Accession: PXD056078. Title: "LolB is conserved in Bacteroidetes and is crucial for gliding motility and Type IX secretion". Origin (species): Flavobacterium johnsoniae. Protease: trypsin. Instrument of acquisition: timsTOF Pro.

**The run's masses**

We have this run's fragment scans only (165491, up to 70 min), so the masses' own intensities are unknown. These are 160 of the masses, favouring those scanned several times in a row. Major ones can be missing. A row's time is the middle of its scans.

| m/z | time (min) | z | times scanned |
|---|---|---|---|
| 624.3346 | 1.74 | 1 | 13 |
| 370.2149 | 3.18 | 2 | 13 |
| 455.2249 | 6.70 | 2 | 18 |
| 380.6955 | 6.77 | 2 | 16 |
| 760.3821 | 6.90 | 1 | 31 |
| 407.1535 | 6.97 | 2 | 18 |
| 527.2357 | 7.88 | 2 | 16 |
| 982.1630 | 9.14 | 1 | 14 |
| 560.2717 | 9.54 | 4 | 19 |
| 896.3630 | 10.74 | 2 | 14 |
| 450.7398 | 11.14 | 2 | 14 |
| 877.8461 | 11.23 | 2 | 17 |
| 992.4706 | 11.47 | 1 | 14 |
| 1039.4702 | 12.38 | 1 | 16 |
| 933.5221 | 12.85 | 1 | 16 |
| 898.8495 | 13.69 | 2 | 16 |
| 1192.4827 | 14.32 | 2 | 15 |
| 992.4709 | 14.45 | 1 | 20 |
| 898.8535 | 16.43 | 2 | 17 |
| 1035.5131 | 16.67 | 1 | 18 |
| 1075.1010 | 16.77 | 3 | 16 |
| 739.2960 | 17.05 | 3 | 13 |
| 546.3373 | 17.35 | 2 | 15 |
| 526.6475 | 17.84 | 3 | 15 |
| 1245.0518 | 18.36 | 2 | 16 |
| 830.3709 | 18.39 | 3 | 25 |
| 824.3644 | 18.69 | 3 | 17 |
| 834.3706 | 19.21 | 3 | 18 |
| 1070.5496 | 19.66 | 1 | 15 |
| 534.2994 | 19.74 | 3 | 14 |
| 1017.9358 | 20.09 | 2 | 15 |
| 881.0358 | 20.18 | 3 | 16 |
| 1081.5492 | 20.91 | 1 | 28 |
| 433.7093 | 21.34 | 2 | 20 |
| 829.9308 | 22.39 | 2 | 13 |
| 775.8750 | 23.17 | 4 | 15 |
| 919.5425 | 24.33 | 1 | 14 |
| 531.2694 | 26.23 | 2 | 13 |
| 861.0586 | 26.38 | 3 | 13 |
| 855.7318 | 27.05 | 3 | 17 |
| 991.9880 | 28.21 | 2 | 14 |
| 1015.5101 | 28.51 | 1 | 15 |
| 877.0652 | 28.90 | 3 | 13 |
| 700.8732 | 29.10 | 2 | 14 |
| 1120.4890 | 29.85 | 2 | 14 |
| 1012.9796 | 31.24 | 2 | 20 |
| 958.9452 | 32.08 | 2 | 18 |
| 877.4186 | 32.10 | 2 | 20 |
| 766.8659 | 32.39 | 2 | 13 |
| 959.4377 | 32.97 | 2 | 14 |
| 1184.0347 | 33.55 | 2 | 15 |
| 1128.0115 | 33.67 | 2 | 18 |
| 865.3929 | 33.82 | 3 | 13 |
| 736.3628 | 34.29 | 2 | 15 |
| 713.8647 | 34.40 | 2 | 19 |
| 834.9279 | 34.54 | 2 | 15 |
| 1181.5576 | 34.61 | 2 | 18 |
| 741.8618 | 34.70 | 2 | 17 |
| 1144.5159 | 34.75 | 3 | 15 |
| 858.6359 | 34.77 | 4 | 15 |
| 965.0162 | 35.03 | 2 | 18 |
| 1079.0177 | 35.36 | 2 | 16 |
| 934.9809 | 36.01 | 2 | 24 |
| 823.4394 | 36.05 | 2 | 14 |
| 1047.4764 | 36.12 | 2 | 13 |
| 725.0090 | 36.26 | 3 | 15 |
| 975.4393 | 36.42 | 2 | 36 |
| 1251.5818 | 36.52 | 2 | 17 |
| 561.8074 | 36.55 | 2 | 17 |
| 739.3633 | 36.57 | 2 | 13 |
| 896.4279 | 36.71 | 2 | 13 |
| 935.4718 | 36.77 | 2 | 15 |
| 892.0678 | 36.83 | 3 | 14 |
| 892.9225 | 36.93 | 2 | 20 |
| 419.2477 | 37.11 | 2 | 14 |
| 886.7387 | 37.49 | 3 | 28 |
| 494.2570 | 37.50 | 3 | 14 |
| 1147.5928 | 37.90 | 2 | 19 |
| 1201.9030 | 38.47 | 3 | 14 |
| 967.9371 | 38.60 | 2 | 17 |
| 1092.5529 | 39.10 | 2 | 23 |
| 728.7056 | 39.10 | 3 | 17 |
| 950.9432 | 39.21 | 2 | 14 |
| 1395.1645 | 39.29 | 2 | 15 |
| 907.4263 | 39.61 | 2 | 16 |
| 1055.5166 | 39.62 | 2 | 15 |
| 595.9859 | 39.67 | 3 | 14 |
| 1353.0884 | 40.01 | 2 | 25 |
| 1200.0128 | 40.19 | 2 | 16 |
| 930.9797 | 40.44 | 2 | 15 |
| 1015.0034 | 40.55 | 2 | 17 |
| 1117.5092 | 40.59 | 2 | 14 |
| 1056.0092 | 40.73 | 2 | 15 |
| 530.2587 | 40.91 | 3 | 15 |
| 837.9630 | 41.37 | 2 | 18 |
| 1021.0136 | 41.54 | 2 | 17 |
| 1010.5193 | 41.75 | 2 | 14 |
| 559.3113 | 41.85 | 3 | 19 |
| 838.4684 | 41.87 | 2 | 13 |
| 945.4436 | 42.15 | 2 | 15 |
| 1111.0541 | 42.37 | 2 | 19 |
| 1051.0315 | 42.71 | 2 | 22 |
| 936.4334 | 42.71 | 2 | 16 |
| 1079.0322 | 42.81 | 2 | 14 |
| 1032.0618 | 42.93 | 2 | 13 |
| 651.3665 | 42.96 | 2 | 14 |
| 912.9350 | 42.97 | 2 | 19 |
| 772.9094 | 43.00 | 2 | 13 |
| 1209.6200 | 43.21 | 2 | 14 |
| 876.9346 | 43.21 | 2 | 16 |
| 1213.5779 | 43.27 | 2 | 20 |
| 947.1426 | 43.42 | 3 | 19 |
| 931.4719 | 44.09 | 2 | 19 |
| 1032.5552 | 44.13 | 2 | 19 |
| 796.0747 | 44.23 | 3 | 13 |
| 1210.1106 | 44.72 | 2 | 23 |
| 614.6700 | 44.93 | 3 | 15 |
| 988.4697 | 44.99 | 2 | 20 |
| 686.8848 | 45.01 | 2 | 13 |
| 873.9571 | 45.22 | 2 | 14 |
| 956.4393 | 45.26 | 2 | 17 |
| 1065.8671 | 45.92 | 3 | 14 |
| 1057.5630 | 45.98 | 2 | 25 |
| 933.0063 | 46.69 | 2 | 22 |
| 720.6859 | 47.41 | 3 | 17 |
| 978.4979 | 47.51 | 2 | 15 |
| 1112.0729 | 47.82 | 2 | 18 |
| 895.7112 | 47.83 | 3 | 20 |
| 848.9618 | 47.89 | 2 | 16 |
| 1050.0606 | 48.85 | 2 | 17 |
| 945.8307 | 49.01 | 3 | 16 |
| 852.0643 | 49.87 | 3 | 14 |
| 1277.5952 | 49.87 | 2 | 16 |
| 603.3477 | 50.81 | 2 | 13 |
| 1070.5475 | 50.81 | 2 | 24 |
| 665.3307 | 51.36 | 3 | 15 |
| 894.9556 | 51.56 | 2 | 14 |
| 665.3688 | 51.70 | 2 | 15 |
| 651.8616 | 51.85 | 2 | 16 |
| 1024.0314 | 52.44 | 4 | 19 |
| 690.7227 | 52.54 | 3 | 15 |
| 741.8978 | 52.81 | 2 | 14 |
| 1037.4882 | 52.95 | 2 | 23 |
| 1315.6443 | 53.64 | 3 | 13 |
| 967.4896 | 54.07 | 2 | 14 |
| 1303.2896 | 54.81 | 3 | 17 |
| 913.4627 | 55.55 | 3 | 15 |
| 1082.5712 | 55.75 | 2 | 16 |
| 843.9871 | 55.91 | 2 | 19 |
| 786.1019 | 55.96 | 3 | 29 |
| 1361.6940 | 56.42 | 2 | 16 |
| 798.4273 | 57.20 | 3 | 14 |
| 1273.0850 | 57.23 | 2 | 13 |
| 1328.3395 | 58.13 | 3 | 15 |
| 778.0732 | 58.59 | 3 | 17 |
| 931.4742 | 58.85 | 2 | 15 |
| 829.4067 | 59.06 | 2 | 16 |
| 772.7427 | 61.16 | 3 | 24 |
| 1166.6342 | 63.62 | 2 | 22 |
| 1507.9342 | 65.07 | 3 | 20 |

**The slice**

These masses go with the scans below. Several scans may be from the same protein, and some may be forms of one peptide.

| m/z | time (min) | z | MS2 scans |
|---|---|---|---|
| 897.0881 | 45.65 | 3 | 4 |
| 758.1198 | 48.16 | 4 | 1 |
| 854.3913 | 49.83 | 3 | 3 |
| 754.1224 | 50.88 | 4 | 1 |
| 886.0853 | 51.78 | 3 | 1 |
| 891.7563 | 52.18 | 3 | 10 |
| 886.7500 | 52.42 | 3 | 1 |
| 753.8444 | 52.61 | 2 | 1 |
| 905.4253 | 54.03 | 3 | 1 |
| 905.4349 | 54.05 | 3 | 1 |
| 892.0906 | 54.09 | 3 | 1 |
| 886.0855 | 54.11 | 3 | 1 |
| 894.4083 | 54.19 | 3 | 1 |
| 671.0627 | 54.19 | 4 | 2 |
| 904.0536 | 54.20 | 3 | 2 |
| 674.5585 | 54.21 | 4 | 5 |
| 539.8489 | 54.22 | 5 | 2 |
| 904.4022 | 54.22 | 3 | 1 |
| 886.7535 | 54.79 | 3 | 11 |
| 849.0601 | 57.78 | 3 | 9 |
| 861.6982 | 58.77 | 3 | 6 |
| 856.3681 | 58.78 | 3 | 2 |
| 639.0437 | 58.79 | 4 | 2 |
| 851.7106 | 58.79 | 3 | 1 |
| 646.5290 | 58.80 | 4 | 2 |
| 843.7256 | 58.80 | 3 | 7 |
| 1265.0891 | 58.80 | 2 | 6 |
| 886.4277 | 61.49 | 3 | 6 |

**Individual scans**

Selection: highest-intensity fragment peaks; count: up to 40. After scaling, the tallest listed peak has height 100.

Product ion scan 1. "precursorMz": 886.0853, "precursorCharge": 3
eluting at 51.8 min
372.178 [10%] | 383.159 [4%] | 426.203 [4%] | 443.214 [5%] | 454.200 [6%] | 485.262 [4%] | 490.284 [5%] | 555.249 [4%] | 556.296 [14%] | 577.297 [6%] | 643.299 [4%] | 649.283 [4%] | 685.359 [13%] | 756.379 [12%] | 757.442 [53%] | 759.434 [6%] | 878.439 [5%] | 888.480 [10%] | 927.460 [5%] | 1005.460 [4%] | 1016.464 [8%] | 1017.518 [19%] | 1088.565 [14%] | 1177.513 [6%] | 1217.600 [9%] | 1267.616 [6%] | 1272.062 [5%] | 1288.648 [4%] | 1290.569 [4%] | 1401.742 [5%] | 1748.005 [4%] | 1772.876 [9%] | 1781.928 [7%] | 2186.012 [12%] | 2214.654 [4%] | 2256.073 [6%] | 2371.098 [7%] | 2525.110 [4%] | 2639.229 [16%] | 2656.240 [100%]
Potential peptides:
  LGDNADMAM(+15.99)IELVDFNELYN(-17.03)GGKK | long shot
  LGDNADM(+15.99)AMIELVDFN(-17.03)ELYNGGKK | long shot
  LGDNADM(+15.99)AMIELVDFNELYN(-17.03)GGKK | long shot
These differ only in where the modification sits.
Protein: Large ribosomal subunit protein bL17 (rplQ, A5FN14), if the peptide is right
Identified fragments under the best match:
b4-NH3	383.159
b5-NH3	454.200
y23^2+	1272.062
b12	1290.569
y19	2186.012
y21	2371.098
y23-H2O	2525.110
precursor	2656.240

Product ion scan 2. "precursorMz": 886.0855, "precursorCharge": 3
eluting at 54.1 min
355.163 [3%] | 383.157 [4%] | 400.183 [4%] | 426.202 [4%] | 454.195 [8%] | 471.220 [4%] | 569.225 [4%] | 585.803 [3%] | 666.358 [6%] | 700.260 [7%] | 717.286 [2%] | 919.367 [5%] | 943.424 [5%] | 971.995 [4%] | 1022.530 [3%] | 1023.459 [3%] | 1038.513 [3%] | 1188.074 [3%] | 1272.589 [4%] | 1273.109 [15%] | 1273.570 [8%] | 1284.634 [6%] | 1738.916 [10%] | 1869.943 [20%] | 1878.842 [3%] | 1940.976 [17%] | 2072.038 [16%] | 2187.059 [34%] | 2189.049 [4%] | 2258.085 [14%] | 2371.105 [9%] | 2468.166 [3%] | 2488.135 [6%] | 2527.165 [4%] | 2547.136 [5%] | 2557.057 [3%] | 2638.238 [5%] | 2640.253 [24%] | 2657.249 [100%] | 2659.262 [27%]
Potential peptides: no confident match

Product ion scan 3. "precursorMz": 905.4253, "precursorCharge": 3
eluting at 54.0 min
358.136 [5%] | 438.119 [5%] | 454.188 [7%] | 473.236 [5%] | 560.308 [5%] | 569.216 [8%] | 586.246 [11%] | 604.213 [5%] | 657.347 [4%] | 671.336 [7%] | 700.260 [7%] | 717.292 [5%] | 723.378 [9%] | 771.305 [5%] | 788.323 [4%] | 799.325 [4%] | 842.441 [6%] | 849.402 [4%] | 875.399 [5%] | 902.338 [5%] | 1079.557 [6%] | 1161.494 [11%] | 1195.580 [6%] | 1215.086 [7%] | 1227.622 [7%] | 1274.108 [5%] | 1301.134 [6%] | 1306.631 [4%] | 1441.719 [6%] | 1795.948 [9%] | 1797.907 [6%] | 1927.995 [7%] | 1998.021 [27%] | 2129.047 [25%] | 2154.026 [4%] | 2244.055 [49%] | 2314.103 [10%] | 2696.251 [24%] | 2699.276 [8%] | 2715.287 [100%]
Potential peptides:
  LGDNADMAMIELVDFNELYNGGK(+57.02)K | long shot
Protein: Large ribosomal subunit protein bL17 (rplQ, A5FN14), if the peptide is right
Identified fragments:
internal-GDNA	358.136
b5-NH3	454.188
y5	560.308
b6-NH3	569.216
b6	586.246
y11^2+	671.336
b7-NH3	700.260
b7	717.292
y6	723.378
b8-NH3	771.305
b8	788.323
b9-NH3	902.338
y9	1079.557
b11	1161.494
y21^2+	1215.086
y15	1795.948
y17	1998.021
y18	2129.047
y19	2244.055

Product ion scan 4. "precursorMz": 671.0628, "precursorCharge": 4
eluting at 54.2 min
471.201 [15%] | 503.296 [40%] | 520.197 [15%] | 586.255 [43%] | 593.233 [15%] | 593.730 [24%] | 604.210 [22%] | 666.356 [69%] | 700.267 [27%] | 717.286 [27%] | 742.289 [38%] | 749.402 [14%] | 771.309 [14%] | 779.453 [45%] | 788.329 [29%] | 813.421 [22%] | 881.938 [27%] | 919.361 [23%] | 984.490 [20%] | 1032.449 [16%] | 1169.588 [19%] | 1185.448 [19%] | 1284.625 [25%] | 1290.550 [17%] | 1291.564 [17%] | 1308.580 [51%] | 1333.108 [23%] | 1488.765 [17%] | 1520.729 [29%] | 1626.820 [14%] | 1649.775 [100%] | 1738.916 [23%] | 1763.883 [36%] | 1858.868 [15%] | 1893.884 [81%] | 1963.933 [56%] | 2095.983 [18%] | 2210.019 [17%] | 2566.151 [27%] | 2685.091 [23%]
Potential peptides:
  LGDNADMAMIELVDFNELYNGGKK with an aluminium ion in place of three protons (+23.958 Da) (unlocalised) | toss-up
Protein: Large ribosomal subunit protein bL17 (rplQ, A5FN14), if the peptide is right
Identified fragments:
y5	503.296
b6	586.255
y6	666.356
b7-NH3	700.267
b7	717.286
b8-NH3	771.309
y7	779.453
b8	788.329
y15^2+	881.938
b9	919.361
b10	1032.449
y10	1169.588
y11-H2O	1290.550
y11-NH3	1291.564
y11	1308.580
y13	1520.729
y14	1649.775
y16	1893.884
y18	2095.983

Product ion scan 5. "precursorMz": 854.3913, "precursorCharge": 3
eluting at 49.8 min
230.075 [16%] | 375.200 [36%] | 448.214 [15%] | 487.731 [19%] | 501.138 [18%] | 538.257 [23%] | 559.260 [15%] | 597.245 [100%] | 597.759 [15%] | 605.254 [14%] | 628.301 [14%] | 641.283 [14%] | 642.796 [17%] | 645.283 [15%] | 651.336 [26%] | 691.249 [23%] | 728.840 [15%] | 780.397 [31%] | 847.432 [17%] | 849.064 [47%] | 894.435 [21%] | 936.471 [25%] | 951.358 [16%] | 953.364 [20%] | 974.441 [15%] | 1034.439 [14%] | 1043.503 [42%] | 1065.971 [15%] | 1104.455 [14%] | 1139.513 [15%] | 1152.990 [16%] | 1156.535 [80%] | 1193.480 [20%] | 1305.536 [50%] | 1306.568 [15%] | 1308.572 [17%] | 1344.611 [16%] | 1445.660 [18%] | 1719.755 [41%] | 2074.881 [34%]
Potential peptides:
  LGDNADM(+15.99)AM(+15.99)IELVDFNELYNGGK | very likely
Protein: Large ribosomal subunit protein bL17 (rplQ, A5FN14)
Identified fragments:
y4	375.200
y5	538.257
y11^2+	628.301
y6	651.336
y7	780.397
y8	894.435
b9	951.358
y10-NH3	1139.513
y10	1156.535
b11	1193.480
b12	1306.568

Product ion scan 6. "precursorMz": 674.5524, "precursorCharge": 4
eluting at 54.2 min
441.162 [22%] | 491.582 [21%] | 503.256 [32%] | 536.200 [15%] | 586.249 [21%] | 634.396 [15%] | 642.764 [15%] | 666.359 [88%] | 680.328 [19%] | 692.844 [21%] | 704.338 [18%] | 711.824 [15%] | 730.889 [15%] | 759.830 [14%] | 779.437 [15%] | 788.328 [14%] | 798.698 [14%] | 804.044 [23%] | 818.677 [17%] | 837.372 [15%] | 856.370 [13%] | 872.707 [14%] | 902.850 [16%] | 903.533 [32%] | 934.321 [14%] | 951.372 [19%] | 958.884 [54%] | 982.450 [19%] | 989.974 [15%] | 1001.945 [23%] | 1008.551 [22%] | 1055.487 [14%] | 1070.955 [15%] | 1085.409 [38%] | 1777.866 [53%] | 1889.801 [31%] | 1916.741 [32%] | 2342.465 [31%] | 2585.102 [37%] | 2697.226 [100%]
Potential peptides:
  LGDNADMAMIELVDFNELYNGGKK + a calcium ion in place of two protons (+37.947 Da) (site open) | toss-up
Protein: Large ribosomal subunit protein bL17 (rplQ, A5FN14), if the peptide is right
Identified fragments:
y9-NH3^2+	503.256
b6	586.249
y6	666.359
y7	779.437
b8	788.328
y21^3+	804.044
y17^2+	989.974
y18^2+	1055.487
b17	1916.741

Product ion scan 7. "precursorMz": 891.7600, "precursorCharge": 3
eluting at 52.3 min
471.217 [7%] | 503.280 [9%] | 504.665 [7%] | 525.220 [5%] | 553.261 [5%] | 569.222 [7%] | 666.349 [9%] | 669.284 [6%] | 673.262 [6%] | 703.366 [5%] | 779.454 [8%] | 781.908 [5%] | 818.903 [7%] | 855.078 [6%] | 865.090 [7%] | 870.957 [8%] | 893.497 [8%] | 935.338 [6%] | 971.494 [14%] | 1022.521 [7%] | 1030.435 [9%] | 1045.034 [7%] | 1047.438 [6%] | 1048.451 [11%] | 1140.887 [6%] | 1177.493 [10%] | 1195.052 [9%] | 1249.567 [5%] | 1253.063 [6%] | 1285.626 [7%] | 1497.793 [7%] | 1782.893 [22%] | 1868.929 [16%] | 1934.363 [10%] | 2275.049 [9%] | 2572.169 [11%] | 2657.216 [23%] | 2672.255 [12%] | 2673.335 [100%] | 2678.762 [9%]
Potential peptides:
  LGDNADMAM(+15.99)IELVDFNELYNGGKK | toss-up
  LGDNADM(+15.99)AMIELVDFNELYNGGKK | toss-up
These differ only in where the modification sits.
Protein: Large ribosomal subunit protein bL17 (rplQ, A5FN14)
Identified fragments under the best match:
b5	471.217
b6-NH3	569.222
y6	666.349
y7	779.454
y9	1022.521
b10-H2O	1030.435
b10	1048.451
b11	1177.493
y16-NH3	1868.929

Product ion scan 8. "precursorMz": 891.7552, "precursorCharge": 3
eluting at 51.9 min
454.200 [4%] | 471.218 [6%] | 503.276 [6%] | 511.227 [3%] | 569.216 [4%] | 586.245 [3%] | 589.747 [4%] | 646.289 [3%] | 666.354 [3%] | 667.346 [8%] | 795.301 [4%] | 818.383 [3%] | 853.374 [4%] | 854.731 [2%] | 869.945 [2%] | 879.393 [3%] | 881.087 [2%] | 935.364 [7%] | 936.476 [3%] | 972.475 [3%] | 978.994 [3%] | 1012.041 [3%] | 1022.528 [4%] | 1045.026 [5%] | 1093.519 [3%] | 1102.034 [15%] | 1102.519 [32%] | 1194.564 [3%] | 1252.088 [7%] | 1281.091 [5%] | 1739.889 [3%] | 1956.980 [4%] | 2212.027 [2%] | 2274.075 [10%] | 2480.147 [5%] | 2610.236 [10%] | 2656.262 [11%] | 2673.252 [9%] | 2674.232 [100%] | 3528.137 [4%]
Potential peptides:
  LGDNADMAM(+15.99)IELVDFNELYNGGKK | very likely
Protein: Large ribosomal subunit protein bL17 (rplQ, A5FN14)
Identified fragments:
b5-NH3	454.200
b5	471.218
b6-NH3	569.216
b6	586.245
y6	666.354
y15^2+	869.945
b9	935.364
y17^2+	978.994
y9	1022.528
y19-NH3^2+	1093.519
y19^2+	1102.034
y21^2+	1194.564
y22^2+	1252.088
y17	1956.980
y20	2274.075
precursor	2673.252

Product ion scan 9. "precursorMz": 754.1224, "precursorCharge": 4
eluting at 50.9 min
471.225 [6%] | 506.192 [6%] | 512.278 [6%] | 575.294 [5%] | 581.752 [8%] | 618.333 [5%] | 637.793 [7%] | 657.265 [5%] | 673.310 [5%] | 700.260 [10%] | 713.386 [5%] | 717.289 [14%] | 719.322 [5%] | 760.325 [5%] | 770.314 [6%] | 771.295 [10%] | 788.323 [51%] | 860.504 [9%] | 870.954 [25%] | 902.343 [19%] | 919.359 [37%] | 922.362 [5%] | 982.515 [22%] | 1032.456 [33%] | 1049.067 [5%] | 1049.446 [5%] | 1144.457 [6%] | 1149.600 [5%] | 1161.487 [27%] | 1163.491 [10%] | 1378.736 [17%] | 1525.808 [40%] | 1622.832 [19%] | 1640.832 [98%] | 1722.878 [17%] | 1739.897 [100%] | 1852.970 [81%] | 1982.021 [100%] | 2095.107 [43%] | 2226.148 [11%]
Potential peptides:
  LGDNADMAMIELVDFNELYNGGKKEVK | very likely
Protein: Large ribosomal subunit protein bL17 (rplQ, A5FN14)
Identified fragments:
b5	471.225
internal-DFNE	506.192
y16^3+	618.333
b7-NH3	700.260
b7	717.289
a8	760.325
b8-H2O	770.314
b8-NH3	771.295
b8	788.323
b9-NH3	902.343
b9	919.359
y17-H2O^2+	982.515
b10	1032.456
b11-NH3	1144.457
b11	1161.487
y12	1378.736
y13	1525.808
y14-H2O	1622.832
y14	1640.832
y15-NH3	1722.878
y15	1739.897
y16	1852.970
y17	1982.021
y18	2095.107
y19	2226.148

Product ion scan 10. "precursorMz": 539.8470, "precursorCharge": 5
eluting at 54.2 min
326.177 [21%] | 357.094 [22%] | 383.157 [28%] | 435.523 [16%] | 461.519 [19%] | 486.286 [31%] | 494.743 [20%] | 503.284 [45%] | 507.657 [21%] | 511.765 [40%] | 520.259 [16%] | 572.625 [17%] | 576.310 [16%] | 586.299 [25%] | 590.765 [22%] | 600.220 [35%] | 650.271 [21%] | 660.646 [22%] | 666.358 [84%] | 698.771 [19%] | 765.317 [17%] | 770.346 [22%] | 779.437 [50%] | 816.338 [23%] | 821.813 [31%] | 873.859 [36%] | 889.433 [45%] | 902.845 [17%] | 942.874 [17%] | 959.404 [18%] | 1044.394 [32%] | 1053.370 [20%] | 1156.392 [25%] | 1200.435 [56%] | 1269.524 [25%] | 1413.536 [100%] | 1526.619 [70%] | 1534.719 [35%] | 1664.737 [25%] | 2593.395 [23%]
Potential peptides:
  LGDNADMAMIELVDFNELYNGGKK plus a calcium ion in place of two protons (+37.947 Da), site not determined | toss-up
Protein: Large ribosomal subunit protein bL17 (rplQ, A5FN14), if the peptide is right
Identified fragments:
b4-NH3	383.157
y5	503.284
y9^2+	511.765
y6	666.358
y7	779.437
b14	1526.619
y13	1534.719

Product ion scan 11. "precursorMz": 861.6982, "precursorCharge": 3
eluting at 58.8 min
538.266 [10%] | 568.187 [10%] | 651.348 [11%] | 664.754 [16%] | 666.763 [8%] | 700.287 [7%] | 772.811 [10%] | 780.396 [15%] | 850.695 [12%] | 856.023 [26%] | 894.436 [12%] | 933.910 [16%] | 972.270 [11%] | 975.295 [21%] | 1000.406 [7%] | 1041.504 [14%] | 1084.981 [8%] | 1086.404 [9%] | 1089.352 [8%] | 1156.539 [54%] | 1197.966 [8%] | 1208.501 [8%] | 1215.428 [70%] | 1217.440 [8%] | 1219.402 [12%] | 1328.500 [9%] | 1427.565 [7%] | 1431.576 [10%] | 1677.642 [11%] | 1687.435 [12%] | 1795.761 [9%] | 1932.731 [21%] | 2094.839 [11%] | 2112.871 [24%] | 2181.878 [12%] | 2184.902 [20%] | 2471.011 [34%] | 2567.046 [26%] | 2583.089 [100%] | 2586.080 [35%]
Potential peptides:
  LGDNADM(+15.99)AMIELVDFNELYNGGK and a calcium ion in place of two protons (+37.947 Da), position not fixed by the fragments | long shot
  LGDNADMAM(+15.99)IELVDFNELYNGGK + a calcium ion in place of two protons (+37.947 Da) (site open) | long shot
These differ only in where the modification sits.
Protein: Large ribosomal subunit protein bL17 (rplQ, A5FN14), if the peptide is right
Identified fragments under the best match:
y5	538.266
y6	651.348
y7	780.396
precursor-NH3^3+	856.023
y8	894.436
y9	1041.504
b10	1086.404
y10	1156.539
b11	1215.428
b12	1328.500
b13	1427.565
b17	1932.731
y18	2112.871

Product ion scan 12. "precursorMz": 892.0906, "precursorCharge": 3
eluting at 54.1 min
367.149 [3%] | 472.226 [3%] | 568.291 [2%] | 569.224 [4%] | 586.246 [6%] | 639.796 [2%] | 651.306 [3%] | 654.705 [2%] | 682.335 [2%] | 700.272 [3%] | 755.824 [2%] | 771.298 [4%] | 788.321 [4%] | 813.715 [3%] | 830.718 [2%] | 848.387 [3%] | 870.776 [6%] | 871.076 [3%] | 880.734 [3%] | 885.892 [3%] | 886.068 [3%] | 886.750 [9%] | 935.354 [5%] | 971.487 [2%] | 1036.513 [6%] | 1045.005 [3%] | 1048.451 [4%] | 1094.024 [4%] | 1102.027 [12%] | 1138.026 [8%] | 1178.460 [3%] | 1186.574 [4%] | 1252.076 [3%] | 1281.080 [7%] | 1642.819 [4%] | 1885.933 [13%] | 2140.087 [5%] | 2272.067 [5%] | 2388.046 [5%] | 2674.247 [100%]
Potential peptides:
  LGDNADMAM(+15.99)IELVDFNELYN(+0.98)GGKK | likely
  LGDNADM(+15.99)AMIELVDFNELYN(+0.98)GGKK | long shot
These differ only in where the modification sits.
Protein: Large ribosomal subunit protein bL17 (rplQ, A5FN14), if the peptide is right
Identified fragments under the best match:
b6-NH3	569.224
b6	586.246
b7-NH3	700.272
b8-NH3	771.298
b8	788.321
precursor-H2O^3+	886.068
b9	935.354
y18^2+	1045.005
b10	1048.451
y19-NH3^2+	1094.024
y20^2+	1138.026
y23^2+	1281.080
precursor	2674.247

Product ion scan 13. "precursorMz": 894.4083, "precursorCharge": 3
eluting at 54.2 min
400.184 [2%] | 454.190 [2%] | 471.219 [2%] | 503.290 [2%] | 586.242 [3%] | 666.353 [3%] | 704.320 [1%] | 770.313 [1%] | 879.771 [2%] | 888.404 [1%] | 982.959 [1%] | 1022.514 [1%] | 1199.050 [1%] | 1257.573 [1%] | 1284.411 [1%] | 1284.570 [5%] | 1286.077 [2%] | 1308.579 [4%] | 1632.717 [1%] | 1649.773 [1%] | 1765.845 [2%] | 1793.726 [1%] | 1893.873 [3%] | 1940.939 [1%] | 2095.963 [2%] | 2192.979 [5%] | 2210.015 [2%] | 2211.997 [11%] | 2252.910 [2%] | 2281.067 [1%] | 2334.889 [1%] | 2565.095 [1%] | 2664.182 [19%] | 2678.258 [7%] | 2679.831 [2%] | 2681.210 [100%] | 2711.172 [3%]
Against scan 8, this peptide measures about 7.96 Da heavier. Recurring here: that scan's b5, b6, y6 and y9. Shifted by that mass, divided by the ion's charge: that scan's y17^2+ to 982.959.
Potential peptides:
  LGDNADMAMIELVDFNELYNGGKK with an aluminium ion in place of three protons (+23.958 Da); the site is not settled | very likely
Protein: Large ribosomal subunit protein bL17 (rplQ, A5FN14)
Identified fragments:
b4	400.184
b5-NH3	454.190
b5	471.219
y5	503.290
b6	586.242
y6	666.353
y12^2+	704.320
b8-H2O	770.313
precursor-H2O^3+	888.404
y17^2+	982.959
y9	1022.514
b12-NH3	1257.573
y23^2+	1284.570
y11	1308.579
y14-NH3	1632.717
y14	1649.773
y16	1893.873
y18	2095.963
y19-H2O	2192.979
precursor	2681.210

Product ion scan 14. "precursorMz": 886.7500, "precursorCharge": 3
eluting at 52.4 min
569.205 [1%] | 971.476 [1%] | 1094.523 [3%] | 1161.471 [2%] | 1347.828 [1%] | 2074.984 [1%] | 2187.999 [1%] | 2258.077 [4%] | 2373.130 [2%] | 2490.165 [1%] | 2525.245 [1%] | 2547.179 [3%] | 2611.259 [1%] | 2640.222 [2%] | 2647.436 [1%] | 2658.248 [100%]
Potential peptides:
  LGDNADMAMIELVDFNELYN(+0.98)GGKK | toss-up
  LGDNADMAMIELVDFN(+0.98)ELYNGGKK | long shot
These differ only in where the modification sits.
Protein: Large ribosomal subunit protein bL17 (rplQ, A5FN14), if the peptide is right
Identified fragments under the best match:
b6-NH3	569.205
y17^2+	971.476
y19^2+	1094.523
b11	1161.471
y19	2187.999
y21	2373.130

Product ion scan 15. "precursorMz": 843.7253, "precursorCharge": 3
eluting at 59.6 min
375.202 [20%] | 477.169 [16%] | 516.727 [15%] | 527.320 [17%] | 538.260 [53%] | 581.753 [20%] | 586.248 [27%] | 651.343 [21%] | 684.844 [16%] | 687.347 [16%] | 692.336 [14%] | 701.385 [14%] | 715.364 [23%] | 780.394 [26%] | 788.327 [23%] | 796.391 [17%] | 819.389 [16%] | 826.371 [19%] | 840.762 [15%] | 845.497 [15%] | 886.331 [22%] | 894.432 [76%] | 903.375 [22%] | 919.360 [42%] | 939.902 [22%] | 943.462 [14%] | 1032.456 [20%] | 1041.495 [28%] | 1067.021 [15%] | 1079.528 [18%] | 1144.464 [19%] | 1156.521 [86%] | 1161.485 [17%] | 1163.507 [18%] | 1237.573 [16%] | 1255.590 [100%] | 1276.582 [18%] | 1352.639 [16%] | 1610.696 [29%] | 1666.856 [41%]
Against scan 5, the neutral mass is about 32.00 Da lighter. Recurring here: scan 5's y4, y5, y6, y7, y8 and y10. Moved by the same mass: scan 5's b9 to 919.360, b11 to 1161.485.
Potential peptides:
  LGDNADMAMIELVDFNELYNGGK | near certain
Protein: Large ribosomal subunit protein bL17 (rplQ, A5FN14)
Identified fragments:
y4	375.202
y5	538.260
b6	586.248
y6	651.343
y12^2+	684.844
y7	780.394
b8	788.327
y8	894.432
b9	919.360
b10	1032.456
y9	1041.495
b11-NH3	1144.464
y10	1156.521
b11	1161.485
y11-H2O	1237.573
y11	1255.590

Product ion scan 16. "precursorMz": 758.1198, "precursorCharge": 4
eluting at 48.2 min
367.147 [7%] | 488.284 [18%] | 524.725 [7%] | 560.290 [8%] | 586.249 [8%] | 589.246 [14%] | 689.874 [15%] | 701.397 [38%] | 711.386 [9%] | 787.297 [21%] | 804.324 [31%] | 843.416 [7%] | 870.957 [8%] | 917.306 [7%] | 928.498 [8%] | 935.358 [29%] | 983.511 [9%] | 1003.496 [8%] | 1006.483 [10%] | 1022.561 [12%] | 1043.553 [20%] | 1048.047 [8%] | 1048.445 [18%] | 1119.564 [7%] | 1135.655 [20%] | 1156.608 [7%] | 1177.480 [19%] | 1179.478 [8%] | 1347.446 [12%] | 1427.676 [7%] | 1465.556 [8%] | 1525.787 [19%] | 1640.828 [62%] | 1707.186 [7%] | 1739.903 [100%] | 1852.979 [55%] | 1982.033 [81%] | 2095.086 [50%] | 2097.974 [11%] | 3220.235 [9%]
Relative to scan 9, this peptide measures about 15.99 Da heavier. Recurring here: that scan's y13, y14, y15, y16, y17 and y18. Shifted by that mass: scan 9's b8 to 804.324, b9 to 935.358, b10 to 1048.445, b11 to 1177.480.
Potential peptides:
  LGDNADM(+15.99)AMIELVDFNELYNGGKKEVK | very likely
Protein: Large ribosomal subunit protein bL17 (rplQ, A5FN14)
Identified fragments:
b6	586.249
y12^2+	689.874
b8-NH3	787.297
b8	804.324
b9	935.358
y9	1022.561
y18^2+	1048.047
b10	1048.445
y10	1135.655
b11	1177.480
y13	1525.787
y14	1640.828
y15	1739.903
y16	1852.979
y17	1982.033
y18	2095.086
Another precursor seems to contribute: VAGVTESSFQLIDNINVGGQVK, charge 3, m/z 759.07; its peaks: y5 488.284, y7 701.397, b10 1006.483, y10 1043.553, b11 1119.564

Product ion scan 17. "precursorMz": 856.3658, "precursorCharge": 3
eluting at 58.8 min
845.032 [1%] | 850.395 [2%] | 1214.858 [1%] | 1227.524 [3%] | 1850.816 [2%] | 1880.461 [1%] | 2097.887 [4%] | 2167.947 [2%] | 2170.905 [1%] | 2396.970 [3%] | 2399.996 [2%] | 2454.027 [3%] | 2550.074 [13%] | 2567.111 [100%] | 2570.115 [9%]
Potential peptides: no peptide assigned

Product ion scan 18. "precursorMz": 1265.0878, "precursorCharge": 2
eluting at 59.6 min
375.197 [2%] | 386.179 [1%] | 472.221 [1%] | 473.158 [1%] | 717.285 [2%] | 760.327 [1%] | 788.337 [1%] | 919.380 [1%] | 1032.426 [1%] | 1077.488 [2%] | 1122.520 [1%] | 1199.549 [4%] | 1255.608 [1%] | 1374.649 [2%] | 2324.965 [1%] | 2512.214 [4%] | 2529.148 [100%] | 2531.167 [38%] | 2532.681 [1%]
Same neutral mass as scan 15, at another charge and at about the same time. Shared peaks include that scan's b8, b9, y4 and y11.
Potential peptides:
  LGDNADMAMIELVDFNELYNGGK | very likely
Protein: Large ribosomal subunit protein bL17 (rplQ, A5FN14)
Identified fragments:
y4	375.197
b7	717.285
b8	788.337
b9	919.380
y20^2+	1122.520
y22-H2O^2+	1199.549
y11	1255.608

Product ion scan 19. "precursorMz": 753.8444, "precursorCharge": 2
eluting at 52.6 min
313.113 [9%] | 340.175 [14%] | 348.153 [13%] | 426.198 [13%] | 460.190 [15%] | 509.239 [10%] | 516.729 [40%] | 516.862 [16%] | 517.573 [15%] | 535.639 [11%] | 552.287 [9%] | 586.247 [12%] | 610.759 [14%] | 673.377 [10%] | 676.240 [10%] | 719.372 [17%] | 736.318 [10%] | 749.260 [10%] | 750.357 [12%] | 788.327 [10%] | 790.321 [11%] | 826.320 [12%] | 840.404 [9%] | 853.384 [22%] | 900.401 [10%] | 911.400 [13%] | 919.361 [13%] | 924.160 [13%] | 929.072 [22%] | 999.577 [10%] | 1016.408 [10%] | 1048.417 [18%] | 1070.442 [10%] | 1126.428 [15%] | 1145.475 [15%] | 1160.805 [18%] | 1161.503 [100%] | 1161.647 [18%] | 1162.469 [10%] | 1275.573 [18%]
Compared with scan 15, the neutral mass is about 1022.48 Da lighter. The peaks in common include scan 15's b6, b8, b9 and b11.
Potential peptides:
  LGDNADMAMIELVD | likely
Protein: Large ribosomal subunit protein bL17 (rplQ, A5FN14), if the peptide is right
Identified fragments:
b6	586.247
y6	719.372
b8	788.327
b9	919.361
b11	1161.503

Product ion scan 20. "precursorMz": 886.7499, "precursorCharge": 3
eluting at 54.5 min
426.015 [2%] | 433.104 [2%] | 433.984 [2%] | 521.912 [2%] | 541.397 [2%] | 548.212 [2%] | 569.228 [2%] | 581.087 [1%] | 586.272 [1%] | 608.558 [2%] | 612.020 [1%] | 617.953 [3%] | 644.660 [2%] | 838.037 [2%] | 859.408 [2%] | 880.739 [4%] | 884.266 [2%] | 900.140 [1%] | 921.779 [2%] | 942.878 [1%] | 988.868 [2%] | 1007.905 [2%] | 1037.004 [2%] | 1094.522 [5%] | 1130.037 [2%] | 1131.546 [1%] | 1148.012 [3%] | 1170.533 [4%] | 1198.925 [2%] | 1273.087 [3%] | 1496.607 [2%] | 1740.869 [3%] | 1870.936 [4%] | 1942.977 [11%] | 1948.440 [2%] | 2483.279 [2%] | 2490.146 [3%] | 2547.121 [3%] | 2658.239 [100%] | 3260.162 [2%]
Potential peptides:
  LGDNADMAMIELVDFNELYN(+0.98)GGKK | toss-up
  LGDNADMAMIELVDFN(+0.98)ELYNGGKK | long shot
These differ only in where the modification sits.
Protein: Large ribosomal subunit protein bL17 (rplQ, A5FN14), if the peptide is right
Identified fragments under the best match:
b6-NH3	569.228
precursor-H2O^3+	880.739
y18^2+	1037.004
y19^2+	1094.522
y20^2+	1130.037
y23^2+	1273.087
y16	1870.936
precursor	2658.239

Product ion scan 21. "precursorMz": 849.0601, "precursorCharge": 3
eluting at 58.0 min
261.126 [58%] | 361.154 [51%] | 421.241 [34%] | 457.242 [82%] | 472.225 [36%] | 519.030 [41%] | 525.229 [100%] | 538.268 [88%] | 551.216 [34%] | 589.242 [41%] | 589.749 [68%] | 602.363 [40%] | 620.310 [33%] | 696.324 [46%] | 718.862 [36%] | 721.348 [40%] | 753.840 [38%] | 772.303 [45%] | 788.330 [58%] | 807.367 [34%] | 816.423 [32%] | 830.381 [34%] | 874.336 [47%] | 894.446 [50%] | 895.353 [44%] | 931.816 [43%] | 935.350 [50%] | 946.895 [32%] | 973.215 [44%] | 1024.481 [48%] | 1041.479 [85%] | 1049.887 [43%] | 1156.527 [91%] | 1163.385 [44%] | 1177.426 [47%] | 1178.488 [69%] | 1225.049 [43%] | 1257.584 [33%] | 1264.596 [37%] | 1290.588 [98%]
Relative to scan 5, the neutral mass is about 15.99 Da lighter. Shared peaks include scan 5's y5, y8 and y10. Shifted by that mass: that scan's b9 to 935.350, b12 to 1290.588.
Potential peptides:
  LGDNADMAM(+15.99)IELVDFNELYNGGK | very likely
  LGDNADM(+15.99)AMIELVDFNELYNGGK | long shot
These differ only in where the modification sits.
Protein: Large ribosomal subunit protein bL17 (rplQ, A5FN14)
Identified fragments under the best match:
y5-NH3^2+	261.126
y5	538.268
b8	788.330
y8	894.446
b9	935.350
y9-NH3	1024.481
y10	1156.527
b12	1290.588

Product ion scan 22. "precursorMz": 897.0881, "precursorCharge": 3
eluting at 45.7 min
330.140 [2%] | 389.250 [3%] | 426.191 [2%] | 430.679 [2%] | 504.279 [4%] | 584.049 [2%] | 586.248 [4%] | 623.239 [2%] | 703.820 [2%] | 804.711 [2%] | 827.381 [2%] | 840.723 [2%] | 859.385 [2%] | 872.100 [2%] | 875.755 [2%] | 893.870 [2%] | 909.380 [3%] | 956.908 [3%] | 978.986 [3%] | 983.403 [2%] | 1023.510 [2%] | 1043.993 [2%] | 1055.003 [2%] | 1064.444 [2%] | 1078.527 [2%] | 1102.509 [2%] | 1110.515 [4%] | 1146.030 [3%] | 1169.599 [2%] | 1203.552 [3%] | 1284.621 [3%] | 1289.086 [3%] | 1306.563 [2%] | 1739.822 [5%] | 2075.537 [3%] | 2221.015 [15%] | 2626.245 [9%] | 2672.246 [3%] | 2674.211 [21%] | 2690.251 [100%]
Potential peptides:
  LGDNADM(+15.99)AM(+15.99)IELVDFNELYNGGKK | very likely
Protein: Large ribosomal subunit protein bL17 (rplQ, A5FN14)
Identified fragments:
y4	389.250
b6	586.248
precursor-CH4SO^3+	875.755
y17^2+	978.986
y18-NH3^2+	1043.993
b10	1064.444
y10	1169.599
y11	1284.621
b12	1306.563

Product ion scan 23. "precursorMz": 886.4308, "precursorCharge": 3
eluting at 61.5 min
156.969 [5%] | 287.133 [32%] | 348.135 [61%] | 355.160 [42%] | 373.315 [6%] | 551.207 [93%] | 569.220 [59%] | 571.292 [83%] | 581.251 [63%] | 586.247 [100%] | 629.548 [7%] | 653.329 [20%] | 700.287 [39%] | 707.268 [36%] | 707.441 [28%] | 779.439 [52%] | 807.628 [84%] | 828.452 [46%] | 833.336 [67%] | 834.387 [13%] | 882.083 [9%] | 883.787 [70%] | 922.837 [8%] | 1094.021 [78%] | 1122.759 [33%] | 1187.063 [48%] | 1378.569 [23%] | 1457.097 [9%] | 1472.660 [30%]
Potential peptides:
  LGDNADMAMIELVDFNELYNGGKK | toss-up
Protein: Large ribosomal subunit protein bL17 (rplQ, A5FN14), if the peptide is right
Identified fragments:
b6-NH3	569.220
b6	586.247
y7	779.439
y19^2+	1094.021

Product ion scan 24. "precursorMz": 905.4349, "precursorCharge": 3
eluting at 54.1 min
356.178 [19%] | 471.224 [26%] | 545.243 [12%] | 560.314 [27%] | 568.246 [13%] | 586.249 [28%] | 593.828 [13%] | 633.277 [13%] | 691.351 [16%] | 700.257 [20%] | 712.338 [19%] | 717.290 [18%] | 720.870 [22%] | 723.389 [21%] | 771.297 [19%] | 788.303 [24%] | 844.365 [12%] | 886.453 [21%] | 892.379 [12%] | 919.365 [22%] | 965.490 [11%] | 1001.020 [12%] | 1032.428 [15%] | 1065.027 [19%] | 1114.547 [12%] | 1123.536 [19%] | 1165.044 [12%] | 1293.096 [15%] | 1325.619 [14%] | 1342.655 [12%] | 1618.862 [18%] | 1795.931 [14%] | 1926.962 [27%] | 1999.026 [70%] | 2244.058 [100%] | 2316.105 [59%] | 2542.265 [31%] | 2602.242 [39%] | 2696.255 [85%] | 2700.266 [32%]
Potential peptides:
  LGDNADMAMIELVDFNELYNGGK(+57.02)K | long shot
Protein: Large ribosomal subunit protein bL17 (rplQ, A5FN14), if the peptide is right
Identified fragments:
b5	471.224
y5	560.314
b6-H2O	568.246
b6	586.249
b7-NH3	700.257
y12-NH3^2+	712.338
b7	717.290
y12^2+	720.870
y6	723.389
b8-NH3	771.297
b9	919.365
y8	965.490
y18^2+	1065.027
y15	1795.931
y16	1926.962
y19	2244.058

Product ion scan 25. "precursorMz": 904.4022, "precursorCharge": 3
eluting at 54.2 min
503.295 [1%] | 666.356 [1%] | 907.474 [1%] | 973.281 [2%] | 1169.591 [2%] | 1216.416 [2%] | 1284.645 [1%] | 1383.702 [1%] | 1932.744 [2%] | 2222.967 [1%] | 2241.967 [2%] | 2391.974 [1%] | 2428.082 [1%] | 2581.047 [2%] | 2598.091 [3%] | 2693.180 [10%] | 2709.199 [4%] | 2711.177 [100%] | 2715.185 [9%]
Potential peptides:
  LGDNADMAM(+15.99)IELVDFNELYNGGKK with a calcium ion in place of two protons (+37.947 Da); the site is not settled | long shot
  LGDNADM(+15.99)AMIELVDFNELYNGGKK with a calcium ion in place of two protons (+37.947 Da) (unlocalised) | long shot
These differ only in where the modification sits.
Protein: Large ribosomal subunit protein bL17 (rplQ, A5FN14), if the peptide is right
Identified fragments under the best match:
y5	503.295
y6	666.356
y10	1169.591
y11	1284.645
y12	1383.702
b17	1932.744
y19-H2O	2222.967
y23-NH3	2581.047
y23	2598.091

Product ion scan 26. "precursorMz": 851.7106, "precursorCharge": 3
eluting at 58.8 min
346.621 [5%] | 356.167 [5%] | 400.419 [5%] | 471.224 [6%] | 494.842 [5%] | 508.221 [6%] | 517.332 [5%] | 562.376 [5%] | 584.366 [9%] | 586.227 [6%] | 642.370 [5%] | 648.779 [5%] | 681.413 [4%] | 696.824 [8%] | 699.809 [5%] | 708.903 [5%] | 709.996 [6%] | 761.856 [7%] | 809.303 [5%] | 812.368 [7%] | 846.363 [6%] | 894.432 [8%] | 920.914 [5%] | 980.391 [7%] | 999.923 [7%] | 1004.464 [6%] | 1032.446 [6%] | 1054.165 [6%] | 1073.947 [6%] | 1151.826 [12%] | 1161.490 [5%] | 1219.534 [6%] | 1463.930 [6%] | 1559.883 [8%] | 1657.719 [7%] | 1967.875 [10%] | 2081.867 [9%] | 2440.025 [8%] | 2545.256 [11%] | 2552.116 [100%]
Potential peptides:
  LGDNADMAMIELVDFNELYNGGK plus an aluminium ion in place of three protons (+23.958 Da), site not determined | toss-up
Protein: Large ribosomal subunit protein bL17 (rplQ, A5FN14), if the peptide is right
Identified fragments:
b5	471.224
y12^2+	696.824
y8	894.432
b10	1032.446
b11	1161.490
y17	1967.875
y22	2440.025

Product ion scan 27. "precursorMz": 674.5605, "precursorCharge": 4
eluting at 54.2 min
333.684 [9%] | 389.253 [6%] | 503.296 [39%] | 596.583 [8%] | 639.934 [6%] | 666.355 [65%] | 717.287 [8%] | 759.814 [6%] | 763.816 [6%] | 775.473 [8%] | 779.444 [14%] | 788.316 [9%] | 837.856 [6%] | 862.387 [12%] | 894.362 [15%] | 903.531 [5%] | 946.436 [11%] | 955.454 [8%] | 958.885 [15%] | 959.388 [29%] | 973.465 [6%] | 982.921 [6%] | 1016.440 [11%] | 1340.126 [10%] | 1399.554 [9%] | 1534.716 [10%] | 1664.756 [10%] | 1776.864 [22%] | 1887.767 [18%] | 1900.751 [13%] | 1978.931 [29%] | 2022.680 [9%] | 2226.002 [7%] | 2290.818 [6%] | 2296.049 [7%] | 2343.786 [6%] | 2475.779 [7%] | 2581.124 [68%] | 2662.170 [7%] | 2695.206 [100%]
Potential peptides:
  LGDNADMAMIELVDFNELYNGGKK with a potassium ion in place of a proton (+37.956 Da) (unlocalised) | toss-up
Protein: Large ribosomal subunit protein bL17 (rplQ, A5FN14), if the peptide is right
Identified fragments:
y6^2+	333.684
y4	389.253
y5	503.296
y6	666.355
b7	717.287
y7	779.444
b8	788.316
y13	1534.716
y15	1776.864
y17	1978.931
y20	2296.049

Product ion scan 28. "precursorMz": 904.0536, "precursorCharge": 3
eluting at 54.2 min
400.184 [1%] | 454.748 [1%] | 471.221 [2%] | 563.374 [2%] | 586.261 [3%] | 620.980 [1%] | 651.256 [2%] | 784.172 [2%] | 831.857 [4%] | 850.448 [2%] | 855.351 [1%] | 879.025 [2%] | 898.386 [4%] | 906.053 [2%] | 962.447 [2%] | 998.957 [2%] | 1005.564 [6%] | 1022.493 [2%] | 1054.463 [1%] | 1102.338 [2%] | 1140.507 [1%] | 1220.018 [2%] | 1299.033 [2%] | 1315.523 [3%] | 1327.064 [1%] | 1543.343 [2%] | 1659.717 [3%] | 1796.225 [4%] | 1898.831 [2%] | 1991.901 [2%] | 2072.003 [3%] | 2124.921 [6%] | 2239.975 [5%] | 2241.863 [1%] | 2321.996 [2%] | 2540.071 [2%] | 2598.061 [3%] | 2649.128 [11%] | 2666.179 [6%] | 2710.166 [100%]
Potential peptides:
  LGDNADMAMIELVDFNELYNGGKK with an iron(III) ion in place of three protons (+52.911 Da); the site is not settled | toss-up
Protein: Large ribosomal subunit protein bL17 (rplQ, A5FN14), if the peptide is right
Identified fragments:
b4	400.184
y8^2+	454.748
b5	471.221
precursor-NH3^3+	898.386
y18-NH3^2+	1054.463
y23^2+	1299.033
y18	2124.921
y19	2239.975
y22	2540.071
precursor	2710.166

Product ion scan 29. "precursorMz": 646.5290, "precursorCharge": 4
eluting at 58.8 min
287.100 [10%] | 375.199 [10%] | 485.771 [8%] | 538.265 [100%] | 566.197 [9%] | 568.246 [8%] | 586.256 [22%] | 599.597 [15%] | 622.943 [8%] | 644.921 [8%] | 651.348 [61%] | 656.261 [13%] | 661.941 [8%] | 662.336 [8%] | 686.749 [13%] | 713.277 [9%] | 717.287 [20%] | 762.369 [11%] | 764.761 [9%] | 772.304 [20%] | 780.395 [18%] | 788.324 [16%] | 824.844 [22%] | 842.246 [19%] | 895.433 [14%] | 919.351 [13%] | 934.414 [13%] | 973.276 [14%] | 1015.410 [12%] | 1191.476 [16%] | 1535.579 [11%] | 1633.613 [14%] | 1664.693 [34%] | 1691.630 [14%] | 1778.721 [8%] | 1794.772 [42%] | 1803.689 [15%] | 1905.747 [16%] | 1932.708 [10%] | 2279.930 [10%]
Potential peptides:
  LGDNADMAM(+15.99)IELVDFNELYNGGK with a calcium ion in place of two protons (+37.947 Da) (unlocalised) | toss-up
Protein: Large ribosomal subunit protein bL17 (rplQ, A5FN14), if the peptide is right
Identified fragments:
internal-GDN	287.100
y4	375.199
y5	538.265
b6-H2O	568.246
b6	586.256
y6	651.348
b7	717.287
y7-H2O	762.369
y7	780.395
b8	788.324
y20-H2O	2279.930

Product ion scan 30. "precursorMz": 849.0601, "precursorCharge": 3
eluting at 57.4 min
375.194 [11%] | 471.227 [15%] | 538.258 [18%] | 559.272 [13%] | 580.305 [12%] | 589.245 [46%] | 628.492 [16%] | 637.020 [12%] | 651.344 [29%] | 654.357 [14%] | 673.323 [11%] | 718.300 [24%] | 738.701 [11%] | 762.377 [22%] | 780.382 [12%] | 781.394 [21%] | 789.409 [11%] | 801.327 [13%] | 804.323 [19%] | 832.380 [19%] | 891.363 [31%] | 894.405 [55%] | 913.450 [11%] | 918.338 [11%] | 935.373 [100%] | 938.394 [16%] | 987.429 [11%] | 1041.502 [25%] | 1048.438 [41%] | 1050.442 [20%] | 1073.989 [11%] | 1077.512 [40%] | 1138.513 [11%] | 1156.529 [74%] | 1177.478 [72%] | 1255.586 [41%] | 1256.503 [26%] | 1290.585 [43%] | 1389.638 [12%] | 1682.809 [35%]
The same precursor as scan 21. A modification may sit on another residue here, which would move the fragments between the two sites. The peaks in common include scan 21's b12, y5 and y10.
Potential peptides:
  LGDNADM(+15.99)AMIELVDFNELYNGGK | very likely
  LGDNADMAM(+15.99)IELVDFNELYNGGK | long shot
These differ only in where the modification sits.
Protein: Large ribosomal subunit protein bL17 (rplQ, A5FN14)
Identified fragments under the best match:
y4	375.194
b5	471.227
y5	538.258
y6	651.344
y7-H2O	762.377
y7	780.382
b8	804.323
b9-NH3	918.338
b9	935.373
y9	1041.502
b10	1048.438
y10-H2O	1138.513
y10	1156.529
b11	1177.478
y11	1255.586
b12	1290.585
b13	1389.638

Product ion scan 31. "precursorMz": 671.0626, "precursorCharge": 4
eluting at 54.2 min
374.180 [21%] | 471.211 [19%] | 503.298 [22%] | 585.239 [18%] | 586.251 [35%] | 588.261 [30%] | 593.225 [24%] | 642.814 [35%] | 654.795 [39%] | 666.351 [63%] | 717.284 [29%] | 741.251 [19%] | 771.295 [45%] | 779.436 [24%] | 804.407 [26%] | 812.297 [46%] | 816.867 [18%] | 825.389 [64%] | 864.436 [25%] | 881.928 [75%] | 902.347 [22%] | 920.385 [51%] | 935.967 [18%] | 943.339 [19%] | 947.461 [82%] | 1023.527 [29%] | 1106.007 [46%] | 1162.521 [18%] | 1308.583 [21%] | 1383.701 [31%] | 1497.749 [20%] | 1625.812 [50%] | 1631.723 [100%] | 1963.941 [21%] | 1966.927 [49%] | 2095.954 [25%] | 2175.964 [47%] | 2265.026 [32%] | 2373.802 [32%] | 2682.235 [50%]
Potential peptides:
  LGDNADMAMIELVDFNELYNGGKK + an aluminium ion in place of three protons (+23.958 Da) (site open) | toss-up
Protein: Large ribosomal subunit protein bL17 (rplQ, A5FN14), if the peptide is right
Identified fragments:
b5	471.211
y5	503.298
b6	586.251
y11^2+	642.814
y6	666.351
b7	717.284
b8-NH3	771.295
y7	779.436
y14-NH3^2+	816.867
y14^2+	825.389
y15^2+	881.928
b9-NH3	902.347
y16^2+	947.461
y19^2+	1106.007
y12	1383.701
y18	2095.954
y20-NH3	2265.026

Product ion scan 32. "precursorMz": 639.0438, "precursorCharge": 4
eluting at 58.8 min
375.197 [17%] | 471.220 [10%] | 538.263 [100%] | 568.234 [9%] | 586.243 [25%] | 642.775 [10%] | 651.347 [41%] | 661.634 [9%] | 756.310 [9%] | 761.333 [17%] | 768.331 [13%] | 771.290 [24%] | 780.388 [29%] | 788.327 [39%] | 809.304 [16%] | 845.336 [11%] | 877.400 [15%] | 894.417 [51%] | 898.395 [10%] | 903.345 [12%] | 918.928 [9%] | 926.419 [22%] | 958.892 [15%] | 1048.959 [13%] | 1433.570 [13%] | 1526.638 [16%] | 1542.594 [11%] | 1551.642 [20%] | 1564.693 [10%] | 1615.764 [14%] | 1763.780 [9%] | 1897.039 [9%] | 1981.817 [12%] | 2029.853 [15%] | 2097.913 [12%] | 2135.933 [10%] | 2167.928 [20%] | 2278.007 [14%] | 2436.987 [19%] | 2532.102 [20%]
Potential peptides:
  LGDNADMAMIELVDFNELYNGGK plus an aluminium ion in place of three protons (+23.958 Da), site not determined | toss-up
Protein: Large ribosomal subunit protein bL17 (rplQ, A5FN14), if the peptide is right
Identified fragments:
y4	375.197
b5	471.220
y5	538.263
b6-H2O	568.234
b6	586.243
y6	651.347
y13^2+	761.333
b8-NH3	771.290
y7	780.388
b8	788.327
y8-NH3	877.400
y8	894.417
y16^2+	918.928
y19-H2O	2135.933

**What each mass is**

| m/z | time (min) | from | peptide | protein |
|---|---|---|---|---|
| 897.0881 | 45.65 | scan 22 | LGDNADM(+15.99)AM(+15.99)IELVDFNELYNGGKK | rplQ |
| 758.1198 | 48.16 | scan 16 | LGDNADM(+15.99)AMIELVDFNELYNGGKKEVK | rplQ |
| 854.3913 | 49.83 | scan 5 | LGDNADM(+15.99)AM(+15.99)IELVDFNELYNGGK | rplQ |
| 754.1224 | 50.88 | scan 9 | LGDNADMAMIELVDFNELYNGGKKEVK | rplQ |
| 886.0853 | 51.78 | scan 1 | LGDNADMAM(+15.99)IELVDFNELYN(-17.03)GGKK (only a guess) | rplQ, if the peptide is right |
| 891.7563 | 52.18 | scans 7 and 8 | LGDNADMAM(+15.99)IELVDFNELYNGGKK | rplQ |
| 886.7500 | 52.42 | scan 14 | LGDNADMAMIELVDFNELYN(+0.98)GGKK (only a guess) | rplQ, if the peptide is right |
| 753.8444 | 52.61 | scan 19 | LGDNADMAMIELVD (uncertain) | rplQ, if the peptide is right |
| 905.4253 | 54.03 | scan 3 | LGDNADMAMIELVDFNELYNGGK(+57.02)K (only a guess) | rplQ, if the peptide is right |
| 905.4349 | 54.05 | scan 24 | LGDNADMAMIELVDFNELYNGGK(+57.02)K (only a guess) | rplQ, if the peptide is right |
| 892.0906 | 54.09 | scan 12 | LGDNADMAM(+15.99)IELVDFNELYN(+0.98)GGKK (uncertain) | rplQ, if the peptide is right |
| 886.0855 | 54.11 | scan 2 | unlabelled | - |
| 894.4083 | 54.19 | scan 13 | LGDNADMAMIELVDFNELYNGGKK with an aluminium ion in place of three protons (+23.958 Da) (unlocalised) | rplQ |
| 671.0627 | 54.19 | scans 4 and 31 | LGDNADMAMIELVDFNELYNGGKK plus an aluminium ion in place of three protons (+23.958 Da), site not determined (only a guess) | rplQ, if the peptide is right |
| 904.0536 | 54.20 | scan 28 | LGDNADMAMIELVDFNELYNGGKK and an iron(III) ion in place of three protons (+52.911 Da), position not fixed by the fragments (only a guess) | rplQ, if the peptide is right |
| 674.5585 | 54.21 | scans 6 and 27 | LGDNADMAMIELVDFNELYNGGKK with a potassium ion in place of a proton (+37.956 Da); the site is not settled (only a guess) | rplQ, if the peptide is right |
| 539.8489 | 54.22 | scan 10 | LGDNADMAMIELVDFNELYNGGKK, carrying a calcium ion in place of two protons (+37.947 Da) at an undetermined site (only a guess) | rplQ, if the peptide is right |
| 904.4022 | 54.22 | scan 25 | LGDNADMAM(+15.99)IELVDFNELYNGGKK plus a calcium ion in place of two protons (+37.947 Da), site not determined (only a guess) | rplQ, if the peptide is right |
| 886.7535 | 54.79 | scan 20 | LGDNADMAMIELVDFNELYN(+0.98)GGKK (only a guess) | rplQ, if the peptide is right |
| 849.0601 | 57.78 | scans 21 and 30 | LGDNADM(+15.99)AMIELVDFNELYNGGK (site uncertain) | rplQ |
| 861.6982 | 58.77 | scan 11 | LGDNADM(+15.99)AMIELVDFNELYNGGK with a calcium ion in place of two protons (+37.947 Da); the site is not settled (only a guess) | rplQ, if the peptide is right |
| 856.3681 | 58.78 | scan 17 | unlabelled | - |
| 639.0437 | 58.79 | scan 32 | LGDNADMAMIELVDFNELYNGGK + an aluminium ion in place of three protons (+23.958 Da) (site open) (only a guess) | rplQ, if the peptide is right |
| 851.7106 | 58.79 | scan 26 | LGDNADMAMIELVDFNELYNGGK with an aluminium ion in place of three protons (+23.958 Da) (unlocalised) (only a guess) | rplQ, if the peptide is right |
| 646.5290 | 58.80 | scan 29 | LGDNADMAM(+15.99)IELVDFNELYNGGK with a calcium ion in place of two protons (+37.947 Da) (unlocalised) (only a guess) | rplQ, if the peptide is right |
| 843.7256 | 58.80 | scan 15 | LGDNADMAMIELVDFNELYNGGK | rplQ |
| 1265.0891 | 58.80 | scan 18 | LGDNADMAMIELVDFNELYNGGK | rplQ |
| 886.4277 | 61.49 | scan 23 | LGDNADMAMIELVDFNELYNGGKK (uncertain) | rplQ, if the peptide is right |

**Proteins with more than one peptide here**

- Scans 5, 7, 8, 9, 13, 15, 16, 18, 21, 22 and 30: 3 peptides of Large ribosomal subunit protein bL17 (rplQ, A5FN14). These scans cover residues 104-130 of its 163 residues. Scans 1, 3, 4, 6, 10, 11, 12, 14, 19, 20, 23, 24, 25, 26, 27, 28, 29, 31 and 32 may belong here too.